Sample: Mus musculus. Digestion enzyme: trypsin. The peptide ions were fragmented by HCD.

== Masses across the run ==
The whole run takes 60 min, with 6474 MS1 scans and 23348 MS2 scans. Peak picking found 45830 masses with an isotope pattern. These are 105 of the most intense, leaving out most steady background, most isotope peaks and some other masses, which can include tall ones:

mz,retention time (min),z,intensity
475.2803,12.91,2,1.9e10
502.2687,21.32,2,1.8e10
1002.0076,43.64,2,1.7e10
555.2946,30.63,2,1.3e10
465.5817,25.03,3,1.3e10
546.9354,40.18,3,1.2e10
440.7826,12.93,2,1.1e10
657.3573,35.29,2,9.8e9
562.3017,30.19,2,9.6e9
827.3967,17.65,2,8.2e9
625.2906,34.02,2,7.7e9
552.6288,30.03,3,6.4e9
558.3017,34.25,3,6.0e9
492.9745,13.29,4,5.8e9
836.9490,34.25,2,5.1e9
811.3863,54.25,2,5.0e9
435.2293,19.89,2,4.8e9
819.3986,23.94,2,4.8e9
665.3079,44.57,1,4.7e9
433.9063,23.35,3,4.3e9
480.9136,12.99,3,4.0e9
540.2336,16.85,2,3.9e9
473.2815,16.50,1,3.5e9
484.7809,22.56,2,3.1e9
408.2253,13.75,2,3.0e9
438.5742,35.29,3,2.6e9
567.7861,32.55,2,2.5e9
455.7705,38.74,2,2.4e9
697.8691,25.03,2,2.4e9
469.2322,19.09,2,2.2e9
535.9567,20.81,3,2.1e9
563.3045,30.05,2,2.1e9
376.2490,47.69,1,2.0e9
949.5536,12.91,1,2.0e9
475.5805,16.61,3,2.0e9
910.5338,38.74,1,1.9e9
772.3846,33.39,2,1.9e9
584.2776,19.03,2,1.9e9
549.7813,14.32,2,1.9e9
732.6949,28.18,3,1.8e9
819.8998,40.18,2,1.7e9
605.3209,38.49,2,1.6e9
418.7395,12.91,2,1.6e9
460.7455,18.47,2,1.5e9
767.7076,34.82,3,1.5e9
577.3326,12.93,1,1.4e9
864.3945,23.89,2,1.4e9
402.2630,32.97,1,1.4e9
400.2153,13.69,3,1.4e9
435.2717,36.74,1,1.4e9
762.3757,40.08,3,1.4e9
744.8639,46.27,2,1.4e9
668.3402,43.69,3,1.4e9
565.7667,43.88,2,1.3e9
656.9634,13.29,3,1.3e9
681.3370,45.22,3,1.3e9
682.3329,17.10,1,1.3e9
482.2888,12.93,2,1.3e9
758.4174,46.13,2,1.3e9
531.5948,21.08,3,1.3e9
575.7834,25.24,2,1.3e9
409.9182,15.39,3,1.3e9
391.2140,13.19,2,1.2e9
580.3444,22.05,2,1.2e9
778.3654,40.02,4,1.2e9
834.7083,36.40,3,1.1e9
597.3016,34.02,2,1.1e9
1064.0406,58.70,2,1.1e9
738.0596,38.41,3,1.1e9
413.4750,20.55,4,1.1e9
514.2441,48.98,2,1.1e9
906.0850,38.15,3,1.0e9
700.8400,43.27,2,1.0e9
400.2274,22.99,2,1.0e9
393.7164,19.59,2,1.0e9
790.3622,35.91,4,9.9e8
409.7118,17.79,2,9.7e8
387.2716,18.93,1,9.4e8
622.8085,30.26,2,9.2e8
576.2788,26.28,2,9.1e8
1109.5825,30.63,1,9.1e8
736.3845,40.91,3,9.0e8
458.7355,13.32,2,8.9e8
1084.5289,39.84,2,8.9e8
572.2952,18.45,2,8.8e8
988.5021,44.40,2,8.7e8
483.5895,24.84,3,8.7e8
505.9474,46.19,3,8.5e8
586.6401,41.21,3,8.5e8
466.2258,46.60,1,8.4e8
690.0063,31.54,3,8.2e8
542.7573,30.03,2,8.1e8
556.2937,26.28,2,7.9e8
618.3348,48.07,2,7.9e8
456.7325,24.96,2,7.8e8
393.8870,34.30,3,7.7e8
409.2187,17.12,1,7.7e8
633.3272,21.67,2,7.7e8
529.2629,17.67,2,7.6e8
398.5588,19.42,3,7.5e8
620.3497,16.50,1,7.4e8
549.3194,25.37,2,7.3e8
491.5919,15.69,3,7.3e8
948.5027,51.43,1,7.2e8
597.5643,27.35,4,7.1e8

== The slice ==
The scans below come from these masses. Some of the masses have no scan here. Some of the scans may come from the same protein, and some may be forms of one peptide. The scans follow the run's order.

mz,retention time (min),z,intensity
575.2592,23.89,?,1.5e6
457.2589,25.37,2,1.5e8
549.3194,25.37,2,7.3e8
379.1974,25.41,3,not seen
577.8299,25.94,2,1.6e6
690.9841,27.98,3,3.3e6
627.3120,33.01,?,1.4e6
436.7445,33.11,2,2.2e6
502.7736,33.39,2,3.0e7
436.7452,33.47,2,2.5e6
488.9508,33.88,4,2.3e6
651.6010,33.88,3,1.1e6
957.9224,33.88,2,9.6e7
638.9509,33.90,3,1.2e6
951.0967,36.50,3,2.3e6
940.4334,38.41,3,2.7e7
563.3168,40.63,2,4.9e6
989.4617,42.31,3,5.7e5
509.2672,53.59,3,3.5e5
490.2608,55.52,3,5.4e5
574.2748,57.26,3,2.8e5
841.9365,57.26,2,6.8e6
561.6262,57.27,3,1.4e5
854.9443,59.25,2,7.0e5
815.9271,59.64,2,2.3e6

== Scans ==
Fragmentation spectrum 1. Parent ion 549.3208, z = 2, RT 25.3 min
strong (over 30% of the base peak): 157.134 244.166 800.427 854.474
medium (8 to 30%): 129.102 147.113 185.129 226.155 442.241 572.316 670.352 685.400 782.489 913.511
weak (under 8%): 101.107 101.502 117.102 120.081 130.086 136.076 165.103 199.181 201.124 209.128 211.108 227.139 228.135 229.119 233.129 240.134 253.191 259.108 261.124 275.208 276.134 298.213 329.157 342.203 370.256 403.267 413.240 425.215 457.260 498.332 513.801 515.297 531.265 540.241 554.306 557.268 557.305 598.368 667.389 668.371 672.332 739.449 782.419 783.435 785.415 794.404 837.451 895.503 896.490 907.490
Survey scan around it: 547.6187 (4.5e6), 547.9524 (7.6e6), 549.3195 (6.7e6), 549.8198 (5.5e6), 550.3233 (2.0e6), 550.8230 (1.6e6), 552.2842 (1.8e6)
Suggested sequence: ALLDIGRDPK [confident]
From: Complement factor B (Cfb, P04186)
Annotated peaks: imm K = 101.11; y1-H2O+ = 129.10; y1-NH3+ = 130.09; y1+ = 147.11; a2+ = 157.13; b2+ = 185.13; int(LD-CO) = 201.12; y2-H2O+ = 226.16; y2-NH3+ = 227.14; int(LD) = 229.12; y2+ = 244.17; b3+ = 298.21; int(GRD) = 329.16; int(LLD) = 342.20; b4+ = 413.24; int(DIGR) = 442.24; y8++ = 457.26; y9++ = 513.80; y4+ = 515.30; y5-H2O+ = 554.31; y5+ = 572.32; y6-H2O+ = 667.39; y6-NH3+ = 668.37; y6+ = 685.40; b7+ = 739.45; y7-H2O+ = 782.42; y7+ = 800.43; b8-NH3+ = 837.45; b8+ = 854.47; y8-H2O+ = 895.50; y8-NH3+ = 896.49; y8+ = 913.51

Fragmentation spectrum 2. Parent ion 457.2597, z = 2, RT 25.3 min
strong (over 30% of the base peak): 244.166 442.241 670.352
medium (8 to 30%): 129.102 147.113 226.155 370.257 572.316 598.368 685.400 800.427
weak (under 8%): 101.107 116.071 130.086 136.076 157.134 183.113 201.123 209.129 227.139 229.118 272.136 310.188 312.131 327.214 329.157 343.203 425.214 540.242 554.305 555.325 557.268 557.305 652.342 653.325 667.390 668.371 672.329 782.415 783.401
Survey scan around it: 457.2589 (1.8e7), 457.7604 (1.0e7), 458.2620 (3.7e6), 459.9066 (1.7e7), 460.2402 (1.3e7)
Relative to scan 1, the neutral mass is about 184.12 Da lighter. The two peak together, so the shorter may have broken off the longer in the ion source. Shared peaks include that scan's y1+, y2+, y5+, y6+ and y7+. Shifted by that mass: scan 1's b4+ to 229.12 (b2+ here), b7+ to 555.33 (b5+ here), b8+ to 670.35 (b6+ here).
Suggested sequence: LDIGRDPK [confident]
From: Complement factor B (Cfb, P04186)
Annotated peaks: imm K = 101.11; y1-H2O+ = 129.10; y1-NH3+ = 130.09; y1+ = 147.11; a2+ = 201.12; y2-H2O+ = 226.16; y2-NH3+ = 227.14; b2+ = 229.12; y2+ = 244.17; int(RD) = 272.14; int(IGR) = 327.21; int(GRD) = 329.16; y6++ = 343.20; int(DIGR) = 442.24; y5-H2O+ = 554.31; b5+ = 555.33; y5+ = 572.32; b6-H2O+ = 652.34; b6-NH3+ = 653.33; y6-H2O+ = 667.39; y6-NH3+ = 668.37; b6+ = 670.35; y6+ = 685.40; y7-H2O+ = 782.42; y7-NH3+ = 783.40; y7+ = 800.43

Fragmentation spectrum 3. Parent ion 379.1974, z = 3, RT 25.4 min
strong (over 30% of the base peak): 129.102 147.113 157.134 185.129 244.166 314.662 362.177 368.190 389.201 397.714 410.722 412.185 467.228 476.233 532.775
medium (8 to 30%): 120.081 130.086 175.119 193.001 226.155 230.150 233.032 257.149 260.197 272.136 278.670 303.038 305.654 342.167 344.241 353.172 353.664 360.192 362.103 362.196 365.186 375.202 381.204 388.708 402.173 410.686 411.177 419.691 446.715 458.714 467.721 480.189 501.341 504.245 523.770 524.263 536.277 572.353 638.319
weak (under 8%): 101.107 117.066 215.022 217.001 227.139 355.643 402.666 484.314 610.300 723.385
Compared with scan 1, this peptide measures about 37.94 Da heavier. Shared peaks include that scan's b2+, y1+ and y2+. Moved by the same mass, divided by the ion's charge: scan 1's y8++ to 476.23, y9++ to 532.78.
Suggested sequence: ALLDIGRDPK, carrying a calcium ion in place of two protons (+37.947 Da) at an undetermined site [fairly confident]
From: Complement factor B (Cfb, P04186)
Annotated peaks: imm K = 101.11; y1-H2O+ = 129.10; y1-NH3+ = 130.09; y1+ = 147.11; a2+ = 157.13; b2+ = 185.13; y2-H2O+ = 226.16; y2-NH3+ = 227.14; y2+ = 244.17; int(RD) = 272.14; y3-NH3+ = 342.17; b7++ = 389.20; y7-H2O++ = 410.69; y7-NH3++ = 411.18; y7++ = 419.69; b8++ = 446.72; y8-H2O++ = 467.23; y8-NH3++ = 467.72; y8++ = 476.23; int(D(ca)IGR) = 480.19; y9-H2O++ = 523.77; y9-NH3++ = 524.26; y9++ = 532.78

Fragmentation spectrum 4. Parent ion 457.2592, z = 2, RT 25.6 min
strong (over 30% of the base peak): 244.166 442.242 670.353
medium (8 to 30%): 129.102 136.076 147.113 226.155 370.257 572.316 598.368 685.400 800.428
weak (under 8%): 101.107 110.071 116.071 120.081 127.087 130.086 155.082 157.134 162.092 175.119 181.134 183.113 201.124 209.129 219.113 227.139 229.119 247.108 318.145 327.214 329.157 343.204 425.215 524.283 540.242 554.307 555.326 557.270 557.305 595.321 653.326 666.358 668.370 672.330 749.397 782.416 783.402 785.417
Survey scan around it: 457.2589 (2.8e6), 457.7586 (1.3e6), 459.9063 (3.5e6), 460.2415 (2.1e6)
Same precursor as scan 2 and at about the same time. Recurring here: scan 2's b5+, b6+, y1+, y2+, y5+, y6+, y6++ and y7+.
Suggested sequence: LDIGRDPK [confident]
From: Complement factor B (Cfb, P04186)
Annotated peaks: imm K = 101.11; y1-H2O+ = 129.10; y1-NH3+ = 130.09; y1+ = 147.11; a2+ = 201.12; y2-H2O+ = 226.16; y2-NH3+ = 227.14; b2+ = 229.12; y2+ = 244.17; int(IGR) = 327.21; int(GRD) = 329.16; y6++ = 343.20; int(DIGR) = 442.24; y5-H2O+ = 554.31; b5+ = 555.33; y5+ = 572.32; b6-NH3+ = 653.33; y6-NH3+ = 668.37; b6+ = 670.35; y6+ = 685.40; b7-H2O+ = 749.40; y7-H2O+ = 782.42; y7-NH3+ = 783.40; y7+ = 800.43

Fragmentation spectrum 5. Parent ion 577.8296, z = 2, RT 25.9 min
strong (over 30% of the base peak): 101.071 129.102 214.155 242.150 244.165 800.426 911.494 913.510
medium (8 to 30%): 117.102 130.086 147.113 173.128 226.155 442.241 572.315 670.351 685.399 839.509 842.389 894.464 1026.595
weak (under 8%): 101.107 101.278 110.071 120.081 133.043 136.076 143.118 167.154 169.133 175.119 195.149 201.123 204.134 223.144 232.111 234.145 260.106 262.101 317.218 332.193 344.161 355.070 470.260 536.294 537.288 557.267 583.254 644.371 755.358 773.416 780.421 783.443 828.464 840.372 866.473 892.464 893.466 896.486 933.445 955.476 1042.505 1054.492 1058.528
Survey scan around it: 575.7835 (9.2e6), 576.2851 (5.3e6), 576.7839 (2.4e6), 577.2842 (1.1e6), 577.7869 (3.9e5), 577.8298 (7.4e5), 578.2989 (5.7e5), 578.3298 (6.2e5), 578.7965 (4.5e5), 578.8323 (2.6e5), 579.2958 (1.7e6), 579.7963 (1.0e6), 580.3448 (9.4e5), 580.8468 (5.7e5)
Against scan 1, this peptide measures about 57.02 Da heavier. Shared peaks include scan 1's y1+, y2+, y5+, y6+, y7+ and y8+. Moved by the same mass: scan 1's b2+ to 242.15, b4+ to 470.26, b8+ to 911.49.
Suggested sequence: (cam)-ALLDIGRDPK [fairly confident]
From: Complement factor B (Cfb, P04186)
Annotated peaks: a1+ = 101.07; imm K = 101.11; y1-H2O+ = 129.10; y1-NH3+ = 130.09; y1+ = 147.11; a2+ = 214.16; y2-H2O+ = 226.16; b2+ = 242.15; y2+ = 244.17; int(DIGR) = 442.24; b4+ = 470.26; y5+ = 572.32; y6+ = 685.40; y7+ = 800.43; b8-NH3+ = 894.46; y8-NH3+ = 896.49; b8+ = 911.49; y8+ = 913.51; y9+ = 1026.60

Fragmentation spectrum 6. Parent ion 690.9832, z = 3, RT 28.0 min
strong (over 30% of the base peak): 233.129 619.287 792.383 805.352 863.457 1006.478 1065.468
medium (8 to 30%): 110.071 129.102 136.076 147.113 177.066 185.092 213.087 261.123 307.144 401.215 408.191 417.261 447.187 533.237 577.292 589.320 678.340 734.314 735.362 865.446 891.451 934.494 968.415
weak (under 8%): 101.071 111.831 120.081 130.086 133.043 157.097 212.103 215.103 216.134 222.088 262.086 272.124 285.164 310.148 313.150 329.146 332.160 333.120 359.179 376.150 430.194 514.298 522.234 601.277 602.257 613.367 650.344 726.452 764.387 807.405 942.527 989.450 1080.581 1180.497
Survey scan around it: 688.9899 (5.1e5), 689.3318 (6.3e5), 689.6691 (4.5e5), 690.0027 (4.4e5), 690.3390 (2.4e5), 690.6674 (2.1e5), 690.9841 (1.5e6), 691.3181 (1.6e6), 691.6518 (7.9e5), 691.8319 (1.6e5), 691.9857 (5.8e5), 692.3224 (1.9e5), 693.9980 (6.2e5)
Suggested sequence: RFLC(cam)TGGVDPYADPNTC(cam)K [confident]
From: Complement factor B (Cfb, P04186)
Annotated peaks: imm F = 120.08; y1-H2O+ = 129.10; y1-NH3+ = 130.09; imm C(cam) = 133.04; imm Y = 136.08; y1+ = 147.11; int(GV) = 157.10; int(DP-CO) = 185.09; int(PN) = 212.10; int(DP) = 213.09; int(VD) = 215.10; int(PY-CO) = 233.13; int(PY) = 261.12; int(C(cam)T) = 262.09; int(GVD) = 272.12; y2+ = 307.14; y5++ = 310.15; int(PNT) = 313.15; int(GGVD) = 329.15; int(PYA) = 332.16; b6-H2O++ = 359.18; int(DPY) = 376.15; y3+ = 408.19; b3+ = 417.26; int(DPYA) = 447.19; y4+ = 522.23; y9++ = 533.24; b4+ = 577.29; y5-H2O+ = 601.28; y5-NH3+ = 602.26; y5+ = 619.29; a5+ = 650.34; b5+ = 678.34; y6+ = 734.31; b6+ = 735.36; a7+ = 764.39; b7+ = 792.38; y7+ = 805.35; a8+ = 863.46; b8+ = 891.45; y8+ = 968.42; b9-NH3+ = 989.45; b9+ = 1006.48; y9+ = 1065.47; y10+ = 1180.50

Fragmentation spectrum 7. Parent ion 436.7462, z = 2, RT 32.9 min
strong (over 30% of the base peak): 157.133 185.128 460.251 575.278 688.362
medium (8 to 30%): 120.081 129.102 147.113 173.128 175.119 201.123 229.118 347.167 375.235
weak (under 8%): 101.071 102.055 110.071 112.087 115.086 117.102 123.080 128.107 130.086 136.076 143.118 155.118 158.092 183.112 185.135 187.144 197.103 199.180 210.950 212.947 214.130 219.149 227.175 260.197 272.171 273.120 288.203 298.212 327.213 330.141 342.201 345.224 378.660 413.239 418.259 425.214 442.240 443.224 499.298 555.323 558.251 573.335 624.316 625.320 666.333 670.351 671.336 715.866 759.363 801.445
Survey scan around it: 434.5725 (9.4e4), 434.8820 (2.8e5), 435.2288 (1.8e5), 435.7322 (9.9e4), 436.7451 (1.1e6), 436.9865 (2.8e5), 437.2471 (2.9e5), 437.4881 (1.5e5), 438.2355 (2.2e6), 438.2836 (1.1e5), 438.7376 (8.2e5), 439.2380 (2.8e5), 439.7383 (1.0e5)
Relative to scan 1, the neutral mass is about 225.15 Da lighter. Recurring here: that scan's b2+, b3+ and b4+. Shifted by that mass: that scan's y5+ to 347.17 (y3+ here), y6+ to 460.25 (y4+ here), y7+ to 575.28 (y5+ here), y8+ to 688.36 (y6+ here).
Suggested sequence: ALLDIGRD [confident]
From: Complement factor B (Cfb, P04186)
Annotated peaks: imm R-NH3 = 112.09; a2+ = 157.13; b2+ = 185.13; int(LL-CO) = 199.18; int(LD-CO) = 201.12; int(GR) = 214.13; int(LL) = 227.18; int(LD) = 229.12; y2-NH3+ = 273.12; b3+ = 298.21; int(IGR) = 327.21; y3-NH3+ = 330.14; int(LLD) = 342.20; y3+ = 347.17; b4+ = 413.24; y4-H2O+ = 442.24; y4-NH3+ = 443.22; y4+ = 460.25; y5-NH3+ = 558.25; y5+ = 575.28; y6-H2O+ = 670.35; y6-NH3+ = 671.34; y6+ = 688.36; y7+ = 801.45

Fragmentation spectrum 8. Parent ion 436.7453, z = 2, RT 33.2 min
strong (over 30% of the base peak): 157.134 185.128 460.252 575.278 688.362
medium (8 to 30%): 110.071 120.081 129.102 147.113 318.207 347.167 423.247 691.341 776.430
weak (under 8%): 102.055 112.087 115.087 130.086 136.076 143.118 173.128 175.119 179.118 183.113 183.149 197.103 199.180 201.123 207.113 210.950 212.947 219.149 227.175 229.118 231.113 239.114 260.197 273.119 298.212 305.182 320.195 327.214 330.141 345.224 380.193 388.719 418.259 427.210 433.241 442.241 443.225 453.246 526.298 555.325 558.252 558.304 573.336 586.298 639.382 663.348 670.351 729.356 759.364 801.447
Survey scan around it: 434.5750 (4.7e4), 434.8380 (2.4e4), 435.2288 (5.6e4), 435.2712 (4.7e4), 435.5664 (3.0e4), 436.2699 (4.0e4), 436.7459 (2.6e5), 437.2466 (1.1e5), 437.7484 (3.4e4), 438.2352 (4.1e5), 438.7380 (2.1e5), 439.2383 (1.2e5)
Same precursor as scan 7 and at about the same time. The peaks in common include scan 7's b2+, b3+, y3+, y4+, y5+, y6+ and y7+.
Suggested sequence: ALLDIGRD [confident]
From: Complement factor B (Cfb, P04186)
Annotated peaks: imm R-NH3 = 112.09; a2+ = 157.13; b2+ = 185.13; int(LL-CO) = 199.18; int(LD-CO) = 201.12; int(LL) = 227.18; int(LD) = 229.12; y2-NH3+ = 273.12; b3+ = 298.21; int(IGR) = 327.21; y3-NH3+ = 330.14; y3+ = 347.17; y4-H2O+ = 442.24; y4-NH3+ = 443.23; y4+ = 460.25; y5-NH3+ = 558.25; y5+ = 575.28; y6-H2O+ = 670.35; y6+ = 688.36; y7+ = 801.45

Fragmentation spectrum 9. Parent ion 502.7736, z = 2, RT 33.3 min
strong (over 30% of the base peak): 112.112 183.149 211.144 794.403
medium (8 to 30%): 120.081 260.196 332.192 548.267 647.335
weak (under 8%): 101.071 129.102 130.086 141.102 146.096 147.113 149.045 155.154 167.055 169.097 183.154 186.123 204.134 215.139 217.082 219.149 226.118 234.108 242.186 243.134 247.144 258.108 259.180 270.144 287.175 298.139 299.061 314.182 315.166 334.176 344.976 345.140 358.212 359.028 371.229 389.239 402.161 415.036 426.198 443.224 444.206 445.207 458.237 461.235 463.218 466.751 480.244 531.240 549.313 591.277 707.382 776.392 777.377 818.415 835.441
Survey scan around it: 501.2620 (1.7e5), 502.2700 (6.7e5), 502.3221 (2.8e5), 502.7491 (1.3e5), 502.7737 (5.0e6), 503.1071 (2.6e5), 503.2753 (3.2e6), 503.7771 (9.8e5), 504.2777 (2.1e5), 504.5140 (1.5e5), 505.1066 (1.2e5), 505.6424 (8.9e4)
Suggested sequence: (+26)-ALFVSEQGK [leaning]
From: Complement factor B (Cfb, P04186), if the peptide is right
Annotated peaks: imm Q = 101.07; imm F = 120.08; y1-H2O+ = 129.10; y1-NH3+ = 130.09; y1+ = 147.11; a2+ = 183.15; y2-H2O+ = 186.12; y2+ = 204.13; b2+ = 211.14; int(SE) = 217.08; int(FV-CO) = 219.15; int(FV) = 247.14; int(EQ) = 258.11; y3-H2O+ = 314.18; y3-NH3+ = 315.17; y3+ = 332.19; int(FVS) = 334.18; int(SEQ) = 345.14; b3+ = 358.21; int(SEQG) = 402.16; y4-H2O+ = 443.22; y4-NH3+ = 444.21; y4+ = 461.24; int(FVSE) = 463.22; y5-NH3+ = 531.24; y5+ = 548.27; y6+ = 647.34; y7-H2O+ = 776.39; y7-NH3+ = 777.38; y7+ = 794.40

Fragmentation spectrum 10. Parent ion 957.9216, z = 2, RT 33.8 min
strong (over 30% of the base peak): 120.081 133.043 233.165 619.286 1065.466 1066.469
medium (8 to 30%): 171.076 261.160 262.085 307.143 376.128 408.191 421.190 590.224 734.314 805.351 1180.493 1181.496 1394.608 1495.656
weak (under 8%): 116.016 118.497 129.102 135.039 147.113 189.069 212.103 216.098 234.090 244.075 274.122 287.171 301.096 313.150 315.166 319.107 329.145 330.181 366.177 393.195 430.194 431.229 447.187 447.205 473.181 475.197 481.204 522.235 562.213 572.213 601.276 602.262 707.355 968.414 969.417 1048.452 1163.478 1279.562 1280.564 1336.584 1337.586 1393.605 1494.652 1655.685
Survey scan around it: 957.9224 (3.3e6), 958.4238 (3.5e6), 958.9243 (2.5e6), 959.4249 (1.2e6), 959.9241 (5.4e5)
Relative to scan 6, this peptide measures about 156.10 Da lighter. Recurring here: that scan's y2+, y3+, y5+, y6+, y7+, y8+, y9+ and y10+. Moved by the same mass: that scan's b3+ to 261.16 (b2+ here), b4+ to 421.19 (b3+ here), b5+ to 522.24 (b4+ here).
Suggested sequence: FLC(cam)TGGVDPYADPNTC(cam)K [confident]
From: Complement factor B (Cfb, P04186)
Annotated peaks: imm F = 120.08; y1-H2O+ = 129.10; imm C(cam) = 133.04; y1+ = 147.11; int(PN) = 212.10; int(NT) = 216.10; a2+ = 233.17; int(C(cam)T-CO) = 234.09; int(C(cam)T-H2O) = 244.08; b2+ = 261.16; int(C(cam)T) = 262.09; int(LC(cam)) = 274.12; int(C(cam)TG-H2O) = 301.10; y2+ = 307.14; int(PNT) = 313.15; int(TGGV) = 315.17; int(C(cam)TG) = 319.11; int(GGVD) = 329.15; int(NTC(cam)) = 376.13; a3+ = 393.20; y3+ = 408.19; b3+ = 421.19; int(DPYA) = 447.19; int(PNTC(cam)) = 473.18; b4+ = 522.24; y5-H2O+ = 601.28; y5-NH3+ = 602.26; y5+ = 619.29; y6+ = 734.31; y7+ = 805.35; y8+ = 968.41; y8+ M+1 = 969.42; y9+ = 1065.47; y10+ = 1180.49; y11+ = 1279.56; y12+ = 1336.58; b13+ = 1393.61; y14+ = 1494.65

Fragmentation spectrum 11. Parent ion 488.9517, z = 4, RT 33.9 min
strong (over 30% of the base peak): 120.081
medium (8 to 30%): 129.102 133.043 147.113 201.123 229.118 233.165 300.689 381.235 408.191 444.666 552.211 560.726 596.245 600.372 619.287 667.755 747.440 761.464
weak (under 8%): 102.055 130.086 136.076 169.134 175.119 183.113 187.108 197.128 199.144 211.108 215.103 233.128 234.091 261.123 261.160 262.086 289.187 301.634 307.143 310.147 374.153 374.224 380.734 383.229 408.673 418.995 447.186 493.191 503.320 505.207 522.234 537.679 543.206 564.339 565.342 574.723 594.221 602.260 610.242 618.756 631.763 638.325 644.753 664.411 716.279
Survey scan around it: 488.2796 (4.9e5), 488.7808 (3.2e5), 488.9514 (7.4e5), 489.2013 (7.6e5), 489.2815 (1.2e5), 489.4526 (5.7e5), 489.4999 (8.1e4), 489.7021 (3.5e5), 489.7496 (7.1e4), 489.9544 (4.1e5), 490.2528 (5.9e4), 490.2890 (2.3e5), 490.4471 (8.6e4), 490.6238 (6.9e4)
Suggested sequence: FLC(cam)TGGVDPYADPNTC(cam)K with a calcium ion in place of two protons (+37.947 Da); the site is not settled [tentative]
From: Complement factor B (Cfb, P04186), if the peptide is right
Annotated peaks: imm F = 120.08; y1-H2O+ = 129.10; y1-NH3+ = 130.09; imm C(cam) = 133.04; imm Y = 136.08; y1+ = 147.11; a2+ = 233.17; b2+ = 261.16; y5-NH3++ = 301.63; y2+ = 307.14; y5++ = 310.15; y3+ = 408.19; int(PYAD) = 447.19; y4-NH3+ = 505.21; b4+ = 522.23; y5-NH3+ = 602.26; y5+ = 619.29; y13++ = 716.28

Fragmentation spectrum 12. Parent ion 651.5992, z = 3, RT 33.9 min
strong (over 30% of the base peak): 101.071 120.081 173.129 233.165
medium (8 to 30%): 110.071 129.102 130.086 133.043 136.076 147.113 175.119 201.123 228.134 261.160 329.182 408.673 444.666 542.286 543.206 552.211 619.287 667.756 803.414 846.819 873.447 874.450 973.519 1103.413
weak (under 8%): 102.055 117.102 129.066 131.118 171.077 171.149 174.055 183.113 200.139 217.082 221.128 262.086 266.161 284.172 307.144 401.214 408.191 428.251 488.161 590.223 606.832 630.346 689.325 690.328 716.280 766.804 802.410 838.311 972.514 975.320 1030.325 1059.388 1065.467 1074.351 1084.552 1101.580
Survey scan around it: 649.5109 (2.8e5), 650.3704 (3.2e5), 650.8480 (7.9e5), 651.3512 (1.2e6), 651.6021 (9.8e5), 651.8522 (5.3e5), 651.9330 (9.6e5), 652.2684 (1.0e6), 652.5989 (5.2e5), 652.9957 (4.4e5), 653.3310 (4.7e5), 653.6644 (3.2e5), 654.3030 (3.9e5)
Against scan 10, this peptide measures about 37.95 Da heavier. Recurring here: that scan's b2+, y1+, y2+, y3+, y5+ and y9+.
Suggested sequence: FLC(cam)TGGVDPYADPNTC(cam)K, carrying a calcium ion in place of two protons (+37.947 Da) at an undetermined site [fairly confident]
From: Complement factor B (Cfb, P04186)
Annotated peaks: imm F = 120.08; y1-H2O+ = 129.10; y1-NH3+ = 130.09; imm C(cam) = 133.04; imm Y = 136.08; y1+ = 147.11; a2+ = 233.17; b2+ = 261.16; y2+ = 307.14; y3+ = 408.19; y5+ = 619.29; y13++ = 716.28; y14++ = 766.80; y15-NH3++ = 838.31; y15++ = 846.82; y9+ = 1065.47

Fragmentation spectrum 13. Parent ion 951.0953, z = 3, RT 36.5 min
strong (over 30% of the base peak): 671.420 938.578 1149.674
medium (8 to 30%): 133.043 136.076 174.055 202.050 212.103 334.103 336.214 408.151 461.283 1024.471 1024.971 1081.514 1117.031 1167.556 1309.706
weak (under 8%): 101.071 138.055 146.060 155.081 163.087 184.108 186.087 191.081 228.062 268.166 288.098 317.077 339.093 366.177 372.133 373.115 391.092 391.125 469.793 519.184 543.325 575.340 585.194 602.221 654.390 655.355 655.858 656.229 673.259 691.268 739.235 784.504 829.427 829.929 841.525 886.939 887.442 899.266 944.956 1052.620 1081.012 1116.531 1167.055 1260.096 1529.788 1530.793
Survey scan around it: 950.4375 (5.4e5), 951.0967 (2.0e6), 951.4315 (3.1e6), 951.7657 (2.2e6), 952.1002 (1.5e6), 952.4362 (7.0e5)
Suggested sequence: W(diox)DGQTAIC(cam)DDGAGYC(cam)PNPGIPIGTRK [fairly confident]
From: Complement factor B (Cfb, P04186)
Annotated peaks: imm Q = 101.07; imm C(cam) = 133.04; imm Y = 136.08; int(PG) = 155.08; int(PN-CO) = 184.11; int(GQ) = 186.09; a1+ = 191.08; int(PN) = 212.10; int(PGI) = 268.17; b2+ = 334.10; y6++ = 336.21; int(PNPG) = 366.18; int(C(cam)PN) = 372.13; b3-H2O+ = 373.12; int(C(cam)DD) = 391.09; b3+ = 391.13; y4+ = 461.28; y9++ = 469.79; b4+ = 519.18; y11++ = 575.34; b5-H2O+ = 602.22; y6-NH3+ = 654.39; y12++ = 655.36; y12++ M+1 = 655.86; y6+ = 671.42; b6-H2O+ = 673.26; b6+ = 691.27; y7+ = 784.50; y16++ = 829.43; y16++ M+1 = 829.93; y8+ = 841.53; y17++ = 886.94; y17++ M+1 = 887.44; y9+ = 938.58; y19++ = 1024.47; y19++ M+1 = 1024.97; y10+ = 1052.62; y20++ = 1081.01; y20++ M+1 = 1081.51; y21++ = 1116.53; y11+ = 1149.67; y22++ = 1167.06; y22++ M+1 = 1167.56; y12+ = 1309.71; y14+ = 1529.79; y14+ M+1 = 1530.79

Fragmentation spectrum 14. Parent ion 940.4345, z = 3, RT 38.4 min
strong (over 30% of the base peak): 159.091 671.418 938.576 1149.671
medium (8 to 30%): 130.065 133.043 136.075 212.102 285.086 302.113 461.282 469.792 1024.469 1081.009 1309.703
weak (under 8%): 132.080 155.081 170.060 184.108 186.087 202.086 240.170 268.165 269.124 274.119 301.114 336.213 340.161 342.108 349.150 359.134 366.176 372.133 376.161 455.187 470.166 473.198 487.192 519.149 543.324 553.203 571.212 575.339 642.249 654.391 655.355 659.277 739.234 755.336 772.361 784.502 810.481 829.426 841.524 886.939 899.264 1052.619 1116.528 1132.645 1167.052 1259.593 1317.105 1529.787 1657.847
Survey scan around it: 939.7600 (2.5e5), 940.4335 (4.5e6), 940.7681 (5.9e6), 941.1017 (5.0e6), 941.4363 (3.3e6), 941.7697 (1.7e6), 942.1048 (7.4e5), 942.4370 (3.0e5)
Compared with scan 13, the neutral mass is about 31.98 Da lighter. Recurring here: that scan's y12++, y14+, y16++, y17++, y19++, y20++, y21++ and y22++. Shifted by that mass: scan 13's b2+ to 302.11, b3+ to 359.13, b4+ to 487.19, b6+ to 659.28.
Suggested sequence: WDGQTAIC(cam)DDGAGYC(cam)PNPGIPIGTRK [confident]
From: Complement factor B (Cfb, P04186)
Annotated peaks: imm C(cam) = 133.04; imm Y = 136.08; int(PG) = 155.08; imm W = 159.09; int(PN-CO) = 184.11; int(GQ) = 186.09; int(PN) = 212.10; int(PGI) = 268.17; int(NPG) = 269.12; a2+ = 274.12; int(DGQ) = 301.11; b2+ = 302.11; y6++ = 336.21; int(GAGY) = 349.15; b3+ = 359.13; int(PNPG) = 366.18; int(C(cam)PN) = 372.13; y4+ = 461.28; y9++ = 469.79; b4-NH3+ = 470.17; b4+ = 487.19; b5-NH3+ = 571.21; y11++ = 575.34; b6-NH3+ = 642.25; y6-NH3+ = 654.39; y12++ = 655.36; b6+ = 659.28; y6+ = 671.42; b7-NH3+ = 755.34; b7+ = 772.36; y7+ = 784.50; y16++ = 829.43; y8+ = 841.52; y17++ = 886.94; y9+ = 938.58; y19++ = 1024.47; y10+ = 1052.62; y20++ = 1081.01; y21++ = 1116.53; y11-NH3+ = 1132.65; y11+ = 1149.67; y22++ = 1167.05; y24++ = 1259.59; y12+ = 1309.70; y25++ = 1317.11; y14+ = 1529.79; y16+ = 1657.85

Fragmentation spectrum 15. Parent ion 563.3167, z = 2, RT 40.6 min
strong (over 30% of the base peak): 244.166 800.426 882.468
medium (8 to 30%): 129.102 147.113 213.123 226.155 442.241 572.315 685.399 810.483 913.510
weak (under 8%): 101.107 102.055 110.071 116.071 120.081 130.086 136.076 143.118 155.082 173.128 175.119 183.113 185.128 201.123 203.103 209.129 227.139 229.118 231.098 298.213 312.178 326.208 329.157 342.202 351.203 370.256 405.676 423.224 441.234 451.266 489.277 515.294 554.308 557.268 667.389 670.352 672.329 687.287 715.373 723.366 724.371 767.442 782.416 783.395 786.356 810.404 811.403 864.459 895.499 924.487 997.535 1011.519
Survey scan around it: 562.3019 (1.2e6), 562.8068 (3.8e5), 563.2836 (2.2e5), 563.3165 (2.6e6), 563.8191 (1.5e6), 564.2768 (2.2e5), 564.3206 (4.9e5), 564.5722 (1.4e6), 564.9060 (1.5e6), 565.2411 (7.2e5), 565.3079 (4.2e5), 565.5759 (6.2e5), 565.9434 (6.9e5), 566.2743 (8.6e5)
Against scan 1, this peptide measures about 27.99 Da heavier. The peaks in common include scan 1's y1+, y2+, y4+, y5+, y6+, y7+ and y8+. Shifted by that mass: that scan's b2+ to 213.12, b3+ to 326.21, b4+ to 441.23, b7+ to 767.44, b8+ to 882.47.
Suggested sequence: (fo)-ALLDIGRDPK [fairly confident]
From: Complement factor B (Cfb, P04186)
Annotated peaks: imm K = 101.11; y1-H2O+ = 129.10; y1-NH3+ = 130.09; y1+ = 147.11; a2+ = 185.13; int(LD-CO) = 201.12; b2+ = 213.12; y2-H2O+ = 226.16; y2-NH3+ = 227.14; int(LD) = 229.12; y2+ = 244.17; a3+ = 298.21; b3+ = 326.21; int(GRD) = 329.16; int(LLD) = 342.20; b4-H2O+ = 423.22; b4+ = 441.23; int(DIGR) = 442.24; y4+ = 515.29; y5+ = 572.32; y6-H2O+ = 667.39; y6+ = 685.40; b7+ = 767.44; y7-H2O+ = 782.42; y7-NH3+ = 783.40; y7+ = 800.43; b8-H2O+ = 864.46; b8+ = 882.47; y8-H2O+ = 895.50; y8+ = 913.51

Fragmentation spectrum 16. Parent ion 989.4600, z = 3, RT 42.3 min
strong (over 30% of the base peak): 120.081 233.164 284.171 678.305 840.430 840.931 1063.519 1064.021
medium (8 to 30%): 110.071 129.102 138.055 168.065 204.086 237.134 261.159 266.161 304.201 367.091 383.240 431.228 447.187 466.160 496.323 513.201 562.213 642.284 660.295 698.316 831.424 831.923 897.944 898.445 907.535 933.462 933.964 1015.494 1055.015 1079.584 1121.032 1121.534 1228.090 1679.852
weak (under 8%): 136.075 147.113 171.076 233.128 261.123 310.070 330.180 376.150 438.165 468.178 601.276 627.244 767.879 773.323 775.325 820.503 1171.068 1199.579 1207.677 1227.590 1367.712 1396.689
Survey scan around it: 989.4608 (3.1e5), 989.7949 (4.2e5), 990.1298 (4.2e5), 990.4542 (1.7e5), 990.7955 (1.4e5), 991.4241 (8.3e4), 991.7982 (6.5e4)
Suggested sequence: FLC(triox)TGGVDPYADPNTC(cam)KGDSGGPLIVHK [fairly confident]
From: Complement factor B (Cfb, P04186)
Annotated peaks: imm H = 110.07; imm F = 120.08; y1-H2O+ = 129.10; imm Y = 136.08; y1+ = 147.11; int(PY-CO) = 233.13; a2+ = 233.16; int(VH) = 237.13; int(PY) = 261.12; b2+ = 261.16; y2-H2O+ = 266.16; y2+ = 284.17; int(C(triox)TG) = 310.07; int(C(triox)TGG) = 367.09; int(DPY) = 376.15; y3+ = 383.24; int(DPYA) = 447.19; y4+ = 496.32; b4+ = 513.20; int(PNTC(cam)K) = 601.28; b6+ = 627.24; y8+ = 820.50; y16-H2O++ = 831.42; y16-NH3++ = 831.92; y16++ = 840.43; y16++ M+1 = 840.93; y17++ = 897.94; y17++ M+1 = 898.45; y9+ = 907.54; y18++ = 933.46; y18++ M+1 = 933.96; y20-NH3++ = 1055.02; y20++ = 1063.52; y20++ M+1 = 1064.02; y11+ = 1079.58; y21++ = 1121.03; y21++ M+1 = 1121.53; y12+ = 1207.68; y24++ = 1227.59; y24++ M+1 = 1228.09; y13+ = 1367.71; y16+ = 1679.85

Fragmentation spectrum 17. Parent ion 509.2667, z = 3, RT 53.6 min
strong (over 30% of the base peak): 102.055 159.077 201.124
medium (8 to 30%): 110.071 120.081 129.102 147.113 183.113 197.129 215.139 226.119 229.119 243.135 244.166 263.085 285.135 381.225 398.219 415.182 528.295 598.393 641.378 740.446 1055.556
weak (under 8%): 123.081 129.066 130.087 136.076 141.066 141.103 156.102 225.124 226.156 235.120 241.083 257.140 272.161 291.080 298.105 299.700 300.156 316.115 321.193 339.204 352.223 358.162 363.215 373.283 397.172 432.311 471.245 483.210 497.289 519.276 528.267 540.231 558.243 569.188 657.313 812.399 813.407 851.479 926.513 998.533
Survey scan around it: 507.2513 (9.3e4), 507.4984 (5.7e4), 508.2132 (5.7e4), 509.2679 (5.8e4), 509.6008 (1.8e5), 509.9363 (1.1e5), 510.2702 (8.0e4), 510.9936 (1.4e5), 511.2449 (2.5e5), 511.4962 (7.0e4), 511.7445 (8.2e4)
Suggested sequence: DLE(cam)IEEVLFHPK [tentative]; (cam)-DLEIEEVLFHPK [doubtful]; DLEIE(cam)EVLFHPK [doubtful]; DLEIEE(cam)VLFHPK [doubtful]
From: Complement factor B (Cfb, P04186), if the peptide is right
Annotated peaks, taking the likeliest candidate: imm E = 102.06; imm H = 110.07; imm F = 120.08; y1-H2O+ = 129.10; y1-NH3+ = 130.09; y1+ = 147.11; a2+ = 201.12; int(IE-CO) = 215.14; int(IE-H2O) = 225.12; y2-H2O+ = 226.16; b2+ = 229.12; int(HP) = 235.12; int(IE) = 243.14; y2+ = 244.17; int(FH-CO) = 257.14; int(LE(cam)-CO) = 272.16; int(FH) = 285.14; int(LE(cam)) = 300.16; y5++ = 321.19; int(EEV) = 358.16; y3-H2O+ = 363.22; y3+ = 381.23; b3-H2O+ = 397.17; int(LFH) = 398.22; b3+ = 415.18; int(IEEV) = 471.25; int(VLFH) = 497.29; b4+ = 528.27; y4+ = 528.30; int(E(cam)IEE) = 558.24; y5+ = 641.38; b5+ = 657.31; y6+ = 740.45; y7-H2O+ = 851.48; y8+ = 998.53

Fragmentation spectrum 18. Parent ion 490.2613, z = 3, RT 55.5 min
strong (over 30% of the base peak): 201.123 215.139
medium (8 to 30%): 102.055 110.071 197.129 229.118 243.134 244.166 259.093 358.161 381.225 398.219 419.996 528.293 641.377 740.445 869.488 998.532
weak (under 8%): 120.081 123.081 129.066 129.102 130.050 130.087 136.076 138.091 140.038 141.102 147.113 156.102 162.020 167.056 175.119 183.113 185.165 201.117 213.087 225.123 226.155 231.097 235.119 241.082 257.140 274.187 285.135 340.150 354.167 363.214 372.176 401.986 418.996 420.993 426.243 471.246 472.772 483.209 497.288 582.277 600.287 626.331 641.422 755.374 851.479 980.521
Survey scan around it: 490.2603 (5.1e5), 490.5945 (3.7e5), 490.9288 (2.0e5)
Suggested sequence: DLEIEEVLFHPK [confident]
From: Complement factor B (Cfb, P04186)
Annotated peaks: imm E = 102.06; imm H = 110.07; imm F = 120.08; y1-H2O+ = 129.10; y1-NH3+ = 130.09; y1+ = 147.11; a2+ = 201.12; int(LE-CO) = 215.14; int(LE-H2O) = 225.12; y2-H2O+ = 226.16; b2+ = 229.12; int(EE-CO) = 231.10; int(HP) = 235.12; int(EE-H2O) = 241.08; int(LE) = 243.13; y2+ = 244.17; int(FH-CO) = 257.14; int(EE) = 259.09; int(FH) = 285.14; b3-H2O+ = 340.15; int(EIE-H2O) = 354.17; b3+ = 358.16; y3-H2O+ = 363.21; int(EIE) = 372.18; y3+ = 381.23; int(LFH) = 398.22; y7-H2O++ = 426.24; b4+ = 471.25; int(VLFH) = 497.29; y4+ = 528.29; b5-H2O+ = 582.28; b5+ = 600.29; y5+ = 641.38; y6+ = 740.45; y7-H2O+ = 851.48; y7+ = 869.49; y8-H2O+ = 980.52; y8+ = 998.53

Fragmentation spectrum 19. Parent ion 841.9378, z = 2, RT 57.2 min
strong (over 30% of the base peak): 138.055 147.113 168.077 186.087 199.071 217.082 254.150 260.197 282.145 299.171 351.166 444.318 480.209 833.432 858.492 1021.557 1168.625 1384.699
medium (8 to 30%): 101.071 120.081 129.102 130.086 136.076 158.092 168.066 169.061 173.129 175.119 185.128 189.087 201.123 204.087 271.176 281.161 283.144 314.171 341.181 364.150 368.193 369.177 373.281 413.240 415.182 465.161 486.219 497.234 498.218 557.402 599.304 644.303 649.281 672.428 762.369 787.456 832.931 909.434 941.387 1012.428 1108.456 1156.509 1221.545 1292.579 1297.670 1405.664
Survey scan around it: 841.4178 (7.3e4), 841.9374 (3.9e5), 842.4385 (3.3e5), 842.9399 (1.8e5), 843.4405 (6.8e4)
Suggested sequence: QGISEFYADDIALLK [confident]
From: a variant or close relative of Complement factor B (Cfb, P04186)
Annotated peaks: a1+ = 101.07; imm F = 120.08; y1-H2O+ = 129.10; y1-NH3+ = 130.09; imm Y = 136.08; y1+ = 147.11; a2+ = 158.09; b2-H2O+ = 168.08; b2-NH3+ = 169.06; int(IS-CO) = 173.13; int(IA) = 185.13; b2+ = 186.09; int(SE-CO) = 189.09; int(SE-H2O) = 199.07; int(IS) = 201.12; int(SE) = 217.08; y2+ = 260.20; a3+ = 271.18; b3-H2O+ = 281.16; b3-NH3+ = 282.15; b3+ = 299.17; int(SEF) = 364.15; b4-H2O+ = 368.19; b4-NH3+ = 369.18; y3+ = 373.28; int(DIAL) = 413.24; int(ADDI) = 415.18; y4+ = 444.32; int(YADD) = 465.16; b5-H2O+ = 497.23; b5-NH3+ = 498.22; y5+ = 557.40; b6-H2O+ = 644.30; y6+ = 672.43; y7+ = 787.46; precursor-H2O++ = 832.93; precursor-H2O++ M+1 = 833.43; y8+ = 858.49; y9+ = 1021.56; b10-H2O+ = 1108.46; y10+ = 1168.63; b11-H2O+ = 1221.55; b12-H2O+ = 1292.58; y11+ = 1297.67; y12+ = 1384.70; b13-H2O+ = 1405.66

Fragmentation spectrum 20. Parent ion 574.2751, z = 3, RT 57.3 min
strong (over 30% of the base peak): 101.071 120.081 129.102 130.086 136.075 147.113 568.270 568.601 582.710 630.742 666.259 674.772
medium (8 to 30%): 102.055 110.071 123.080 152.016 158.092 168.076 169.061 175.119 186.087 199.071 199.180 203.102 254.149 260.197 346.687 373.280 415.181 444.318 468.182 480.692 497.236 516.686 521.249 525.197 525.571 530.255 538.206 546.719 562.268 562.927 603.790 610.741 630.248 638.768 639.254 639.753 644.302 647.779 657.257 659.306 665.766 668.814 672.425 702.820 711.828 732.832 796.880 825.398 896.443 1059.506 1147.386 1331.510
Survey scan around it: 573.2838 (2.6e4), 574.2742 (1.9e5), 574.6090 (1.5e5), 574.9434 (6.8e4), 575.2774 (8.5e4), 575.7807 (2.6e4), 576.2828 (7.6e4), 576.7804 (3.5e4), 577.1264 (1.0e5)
Relative to scan 19, the neutral mass is about 37.94 Da heavier. Shared peaks include scan 19's b2+, y1+, y2+, y3+, y4+ and y6+. Moved by the same mass: scan 19's y7+ to 825.40, y8+ to 896.44, y9+ to 1059.51.
Suggested sequence: QGISEFYADDIALLK plus a calcium ion in place of two protons (+37.947 Da), site not determined [fairly confident]
From: a variant or close relative of Complement factor B (Cfb, P04186)
Annotated peaks: a1+ = 101.07; imm E = 102.06; imm F = 120.08; y1-H2O+ = 129.10; y1-NH3+ = 130.09; imm Y = 136.08; y1+ = 147.11; a2+ = 158.09; b2-H2O+ = 168.08; b2-NH3+ = 169.06; b2+ = 186.09; y2+ = 260.20; y3+ = 373.28; y4+ = 444.32; b5-H2O+ = 497.24; y9-H2O++ = 521.25; y9++ = 530.26; precursor-H2O+++ = 568.27; precursor-NH3+++ = 568.60; y10++ = 603.79; b6-H2O+ = 644.30; y11-H2O++ = 659.31; y6+ = 672.43; y12-H2O++ = 702.82; y12++ = 711.83; y14++ = 796.88; y7+ = 825.40; y8+ = 896.44; y9+ = 1059.51; b10-NH3+ = 1147.39; b12-NH3+ = 1331.51

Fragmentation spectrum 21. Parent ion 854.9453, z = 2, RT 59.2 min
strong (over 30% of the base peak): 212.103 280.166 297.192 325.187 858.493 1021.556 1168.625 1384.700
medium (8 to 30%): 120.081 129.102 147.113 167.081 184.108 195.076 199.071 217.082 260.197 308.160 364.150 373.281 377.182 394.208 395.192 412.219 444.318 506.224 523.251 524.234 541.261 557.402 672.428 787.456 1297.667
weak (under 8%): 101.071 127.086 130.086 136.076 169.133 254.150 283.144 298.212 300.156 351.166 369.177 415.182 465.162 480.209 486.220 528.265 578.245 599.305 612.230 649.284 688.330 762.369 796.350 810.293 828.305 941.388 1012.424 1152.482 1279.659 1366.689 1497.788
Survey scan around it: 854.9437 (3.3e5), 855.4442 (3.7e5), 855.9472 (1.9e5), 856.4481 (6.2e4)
Compared with scan 19, this peptide measures about 26.01 Da heavier. The peaks in common include scan 19's y5+, y6+, y7+, y8+, y9+, y10+, y11+ and y12+. Moved by the same mass: that scan's b2+ to 212.10, b3+ to 325.19.
Suggested sequence: (+26)-QGISEFYADDIALLK [leaning]
From: a variant or close relative of Complement factor B (Cfb, P04186), if the peptide is right
Annotated peaks: imm Q = 101.07; imm F = 120.08; a1+ = 127.09; y1-H2O+ = 129.10; y1-NH3+ = 130.09; imm Y = 136.08; y1+ = 147.11; a2+ = 184.11; b2-NH3+ = 195.08; int(SE-H2O) = 199.07; b2+ = 212.10; int(SE) = 217.08; y2+ = 260.20; a3+ = 297.19; int(IAL) = 298.21; int(DIA) = 300.16; b3-NH3+ = 308.16; b3+ = 325.19; int(SEF) = 364.15; y3+ = 373.28; b4-H2O+ = 394.21; b4-NH3+ = 395.19; b4+ = 412.22; int(ADDI) = 415.18; y4+ = 444.32; int(YADD) = 465.16; b5-H2O+ = 523.25; b5-NH3+ = 524.23; b5+ = 541.26; y5+ = 557.40; y6+ = 672.43; b6+ = 688.33; y7+ = 787.46; y8+ = 858.49; y9+ = 1021.56; b10+ = 1152.48; y10+ = 1168.63; y11-H2O+ = 1279.66; y11+ = 1297.67; y12-H2O+ = 1366.69; y12+ = 1384.70; y13+ = 1497.79

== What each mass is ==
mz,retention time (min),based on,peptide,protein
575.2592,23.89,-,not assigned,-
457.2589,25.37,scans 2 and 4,LDIGRDPK,Cfb
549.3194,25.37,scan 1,ALLDIGRDPK,Cfb
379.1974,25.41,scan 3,"ALLDIGRDPK and a calcium ion in place of two protons (+37.947 Da), position not fixed by the fragments",Cfb
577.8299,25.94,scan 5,(cam)-ALLDIGRDPK,Cfb
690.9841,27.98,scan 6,RFLC(cam)TGGVDPYADPNTC(cam)K,Cfb
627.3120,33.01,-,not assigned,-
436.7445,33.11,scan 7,ALLDIGRD,Cfb
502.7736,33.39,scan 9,(+26)-ALFVSEQGK (uncertain),"Cfb, if the peptide is right"
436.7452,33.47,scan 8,ALLDIGRD,Cfb
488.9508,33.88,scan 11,FLC(cam)TGGVDPYADPNTC(cam)K with a calcium ion in place of two protons (+37.947 Da) (unlocalised) (only a guess),"Cfb, if the peptide is right"
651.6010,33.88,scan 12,"FLC(cam)TGGVDPYADPNTC(cam)K and a calcium ion in place of two protons (+37.947 Da), position not fixed by the fragments",Cfb
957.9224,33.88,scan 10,FLC(cam)TGGVDPYADPNTC(cam)K,Cfb
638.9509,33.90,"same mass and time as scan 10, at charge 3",FLC(cam)TGGVDPYADPNTC(cam)K,Cfb
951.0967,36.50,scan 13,W(diox)DGQTAIC(cam)DDGAGYC(cam)PNPGIPIGTRK,Cfb
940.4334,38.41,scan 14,WDGQTAIC(cam)DDGAGYC(cam)PNPGIPIGTRK,Cfb
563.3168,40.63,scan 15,(fo)-ALLDIGRDPK,Cfb
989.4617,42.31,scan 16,FLC(triox)TGGVDPYADPNTC(cam)KGDSGGPLIVHK,Cfb
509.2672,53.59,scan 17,DLE(cam)IEEVLFHPK (uncertain),"Cfb, if the peptide is right"
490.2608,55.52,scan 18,DLEIEEVLFHPK,Cfb
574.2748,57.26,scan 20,"QGISEFYADDIALLK plus a calcium ion in place of two protons (+37.947 Da), site not determined",a variant or close relative of Cfb
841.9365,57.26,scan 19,QGISEFYADDIALLK,a variant or close relative of Cfb
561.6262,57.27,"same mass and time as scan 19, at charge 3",QGISEFYADDIALLK,a variant or close relative of Cfb
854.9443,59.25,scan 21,(+26)-QGISEFYADDIALLK (uncertain),"a variant or close relative of Cfb, if the peptide is right"
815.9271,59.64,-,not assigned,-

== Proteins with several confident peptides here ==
- Scans 1, 2, 3, 4, 5, 6, 7, 8, 10, 12, 13, 14, 15, 16, 18, 19 and 20: 9 peptides of Complement factor B (Cfb, P04186) or of its close relatives. Scans 9, 11, 17 and 21 may belong here too.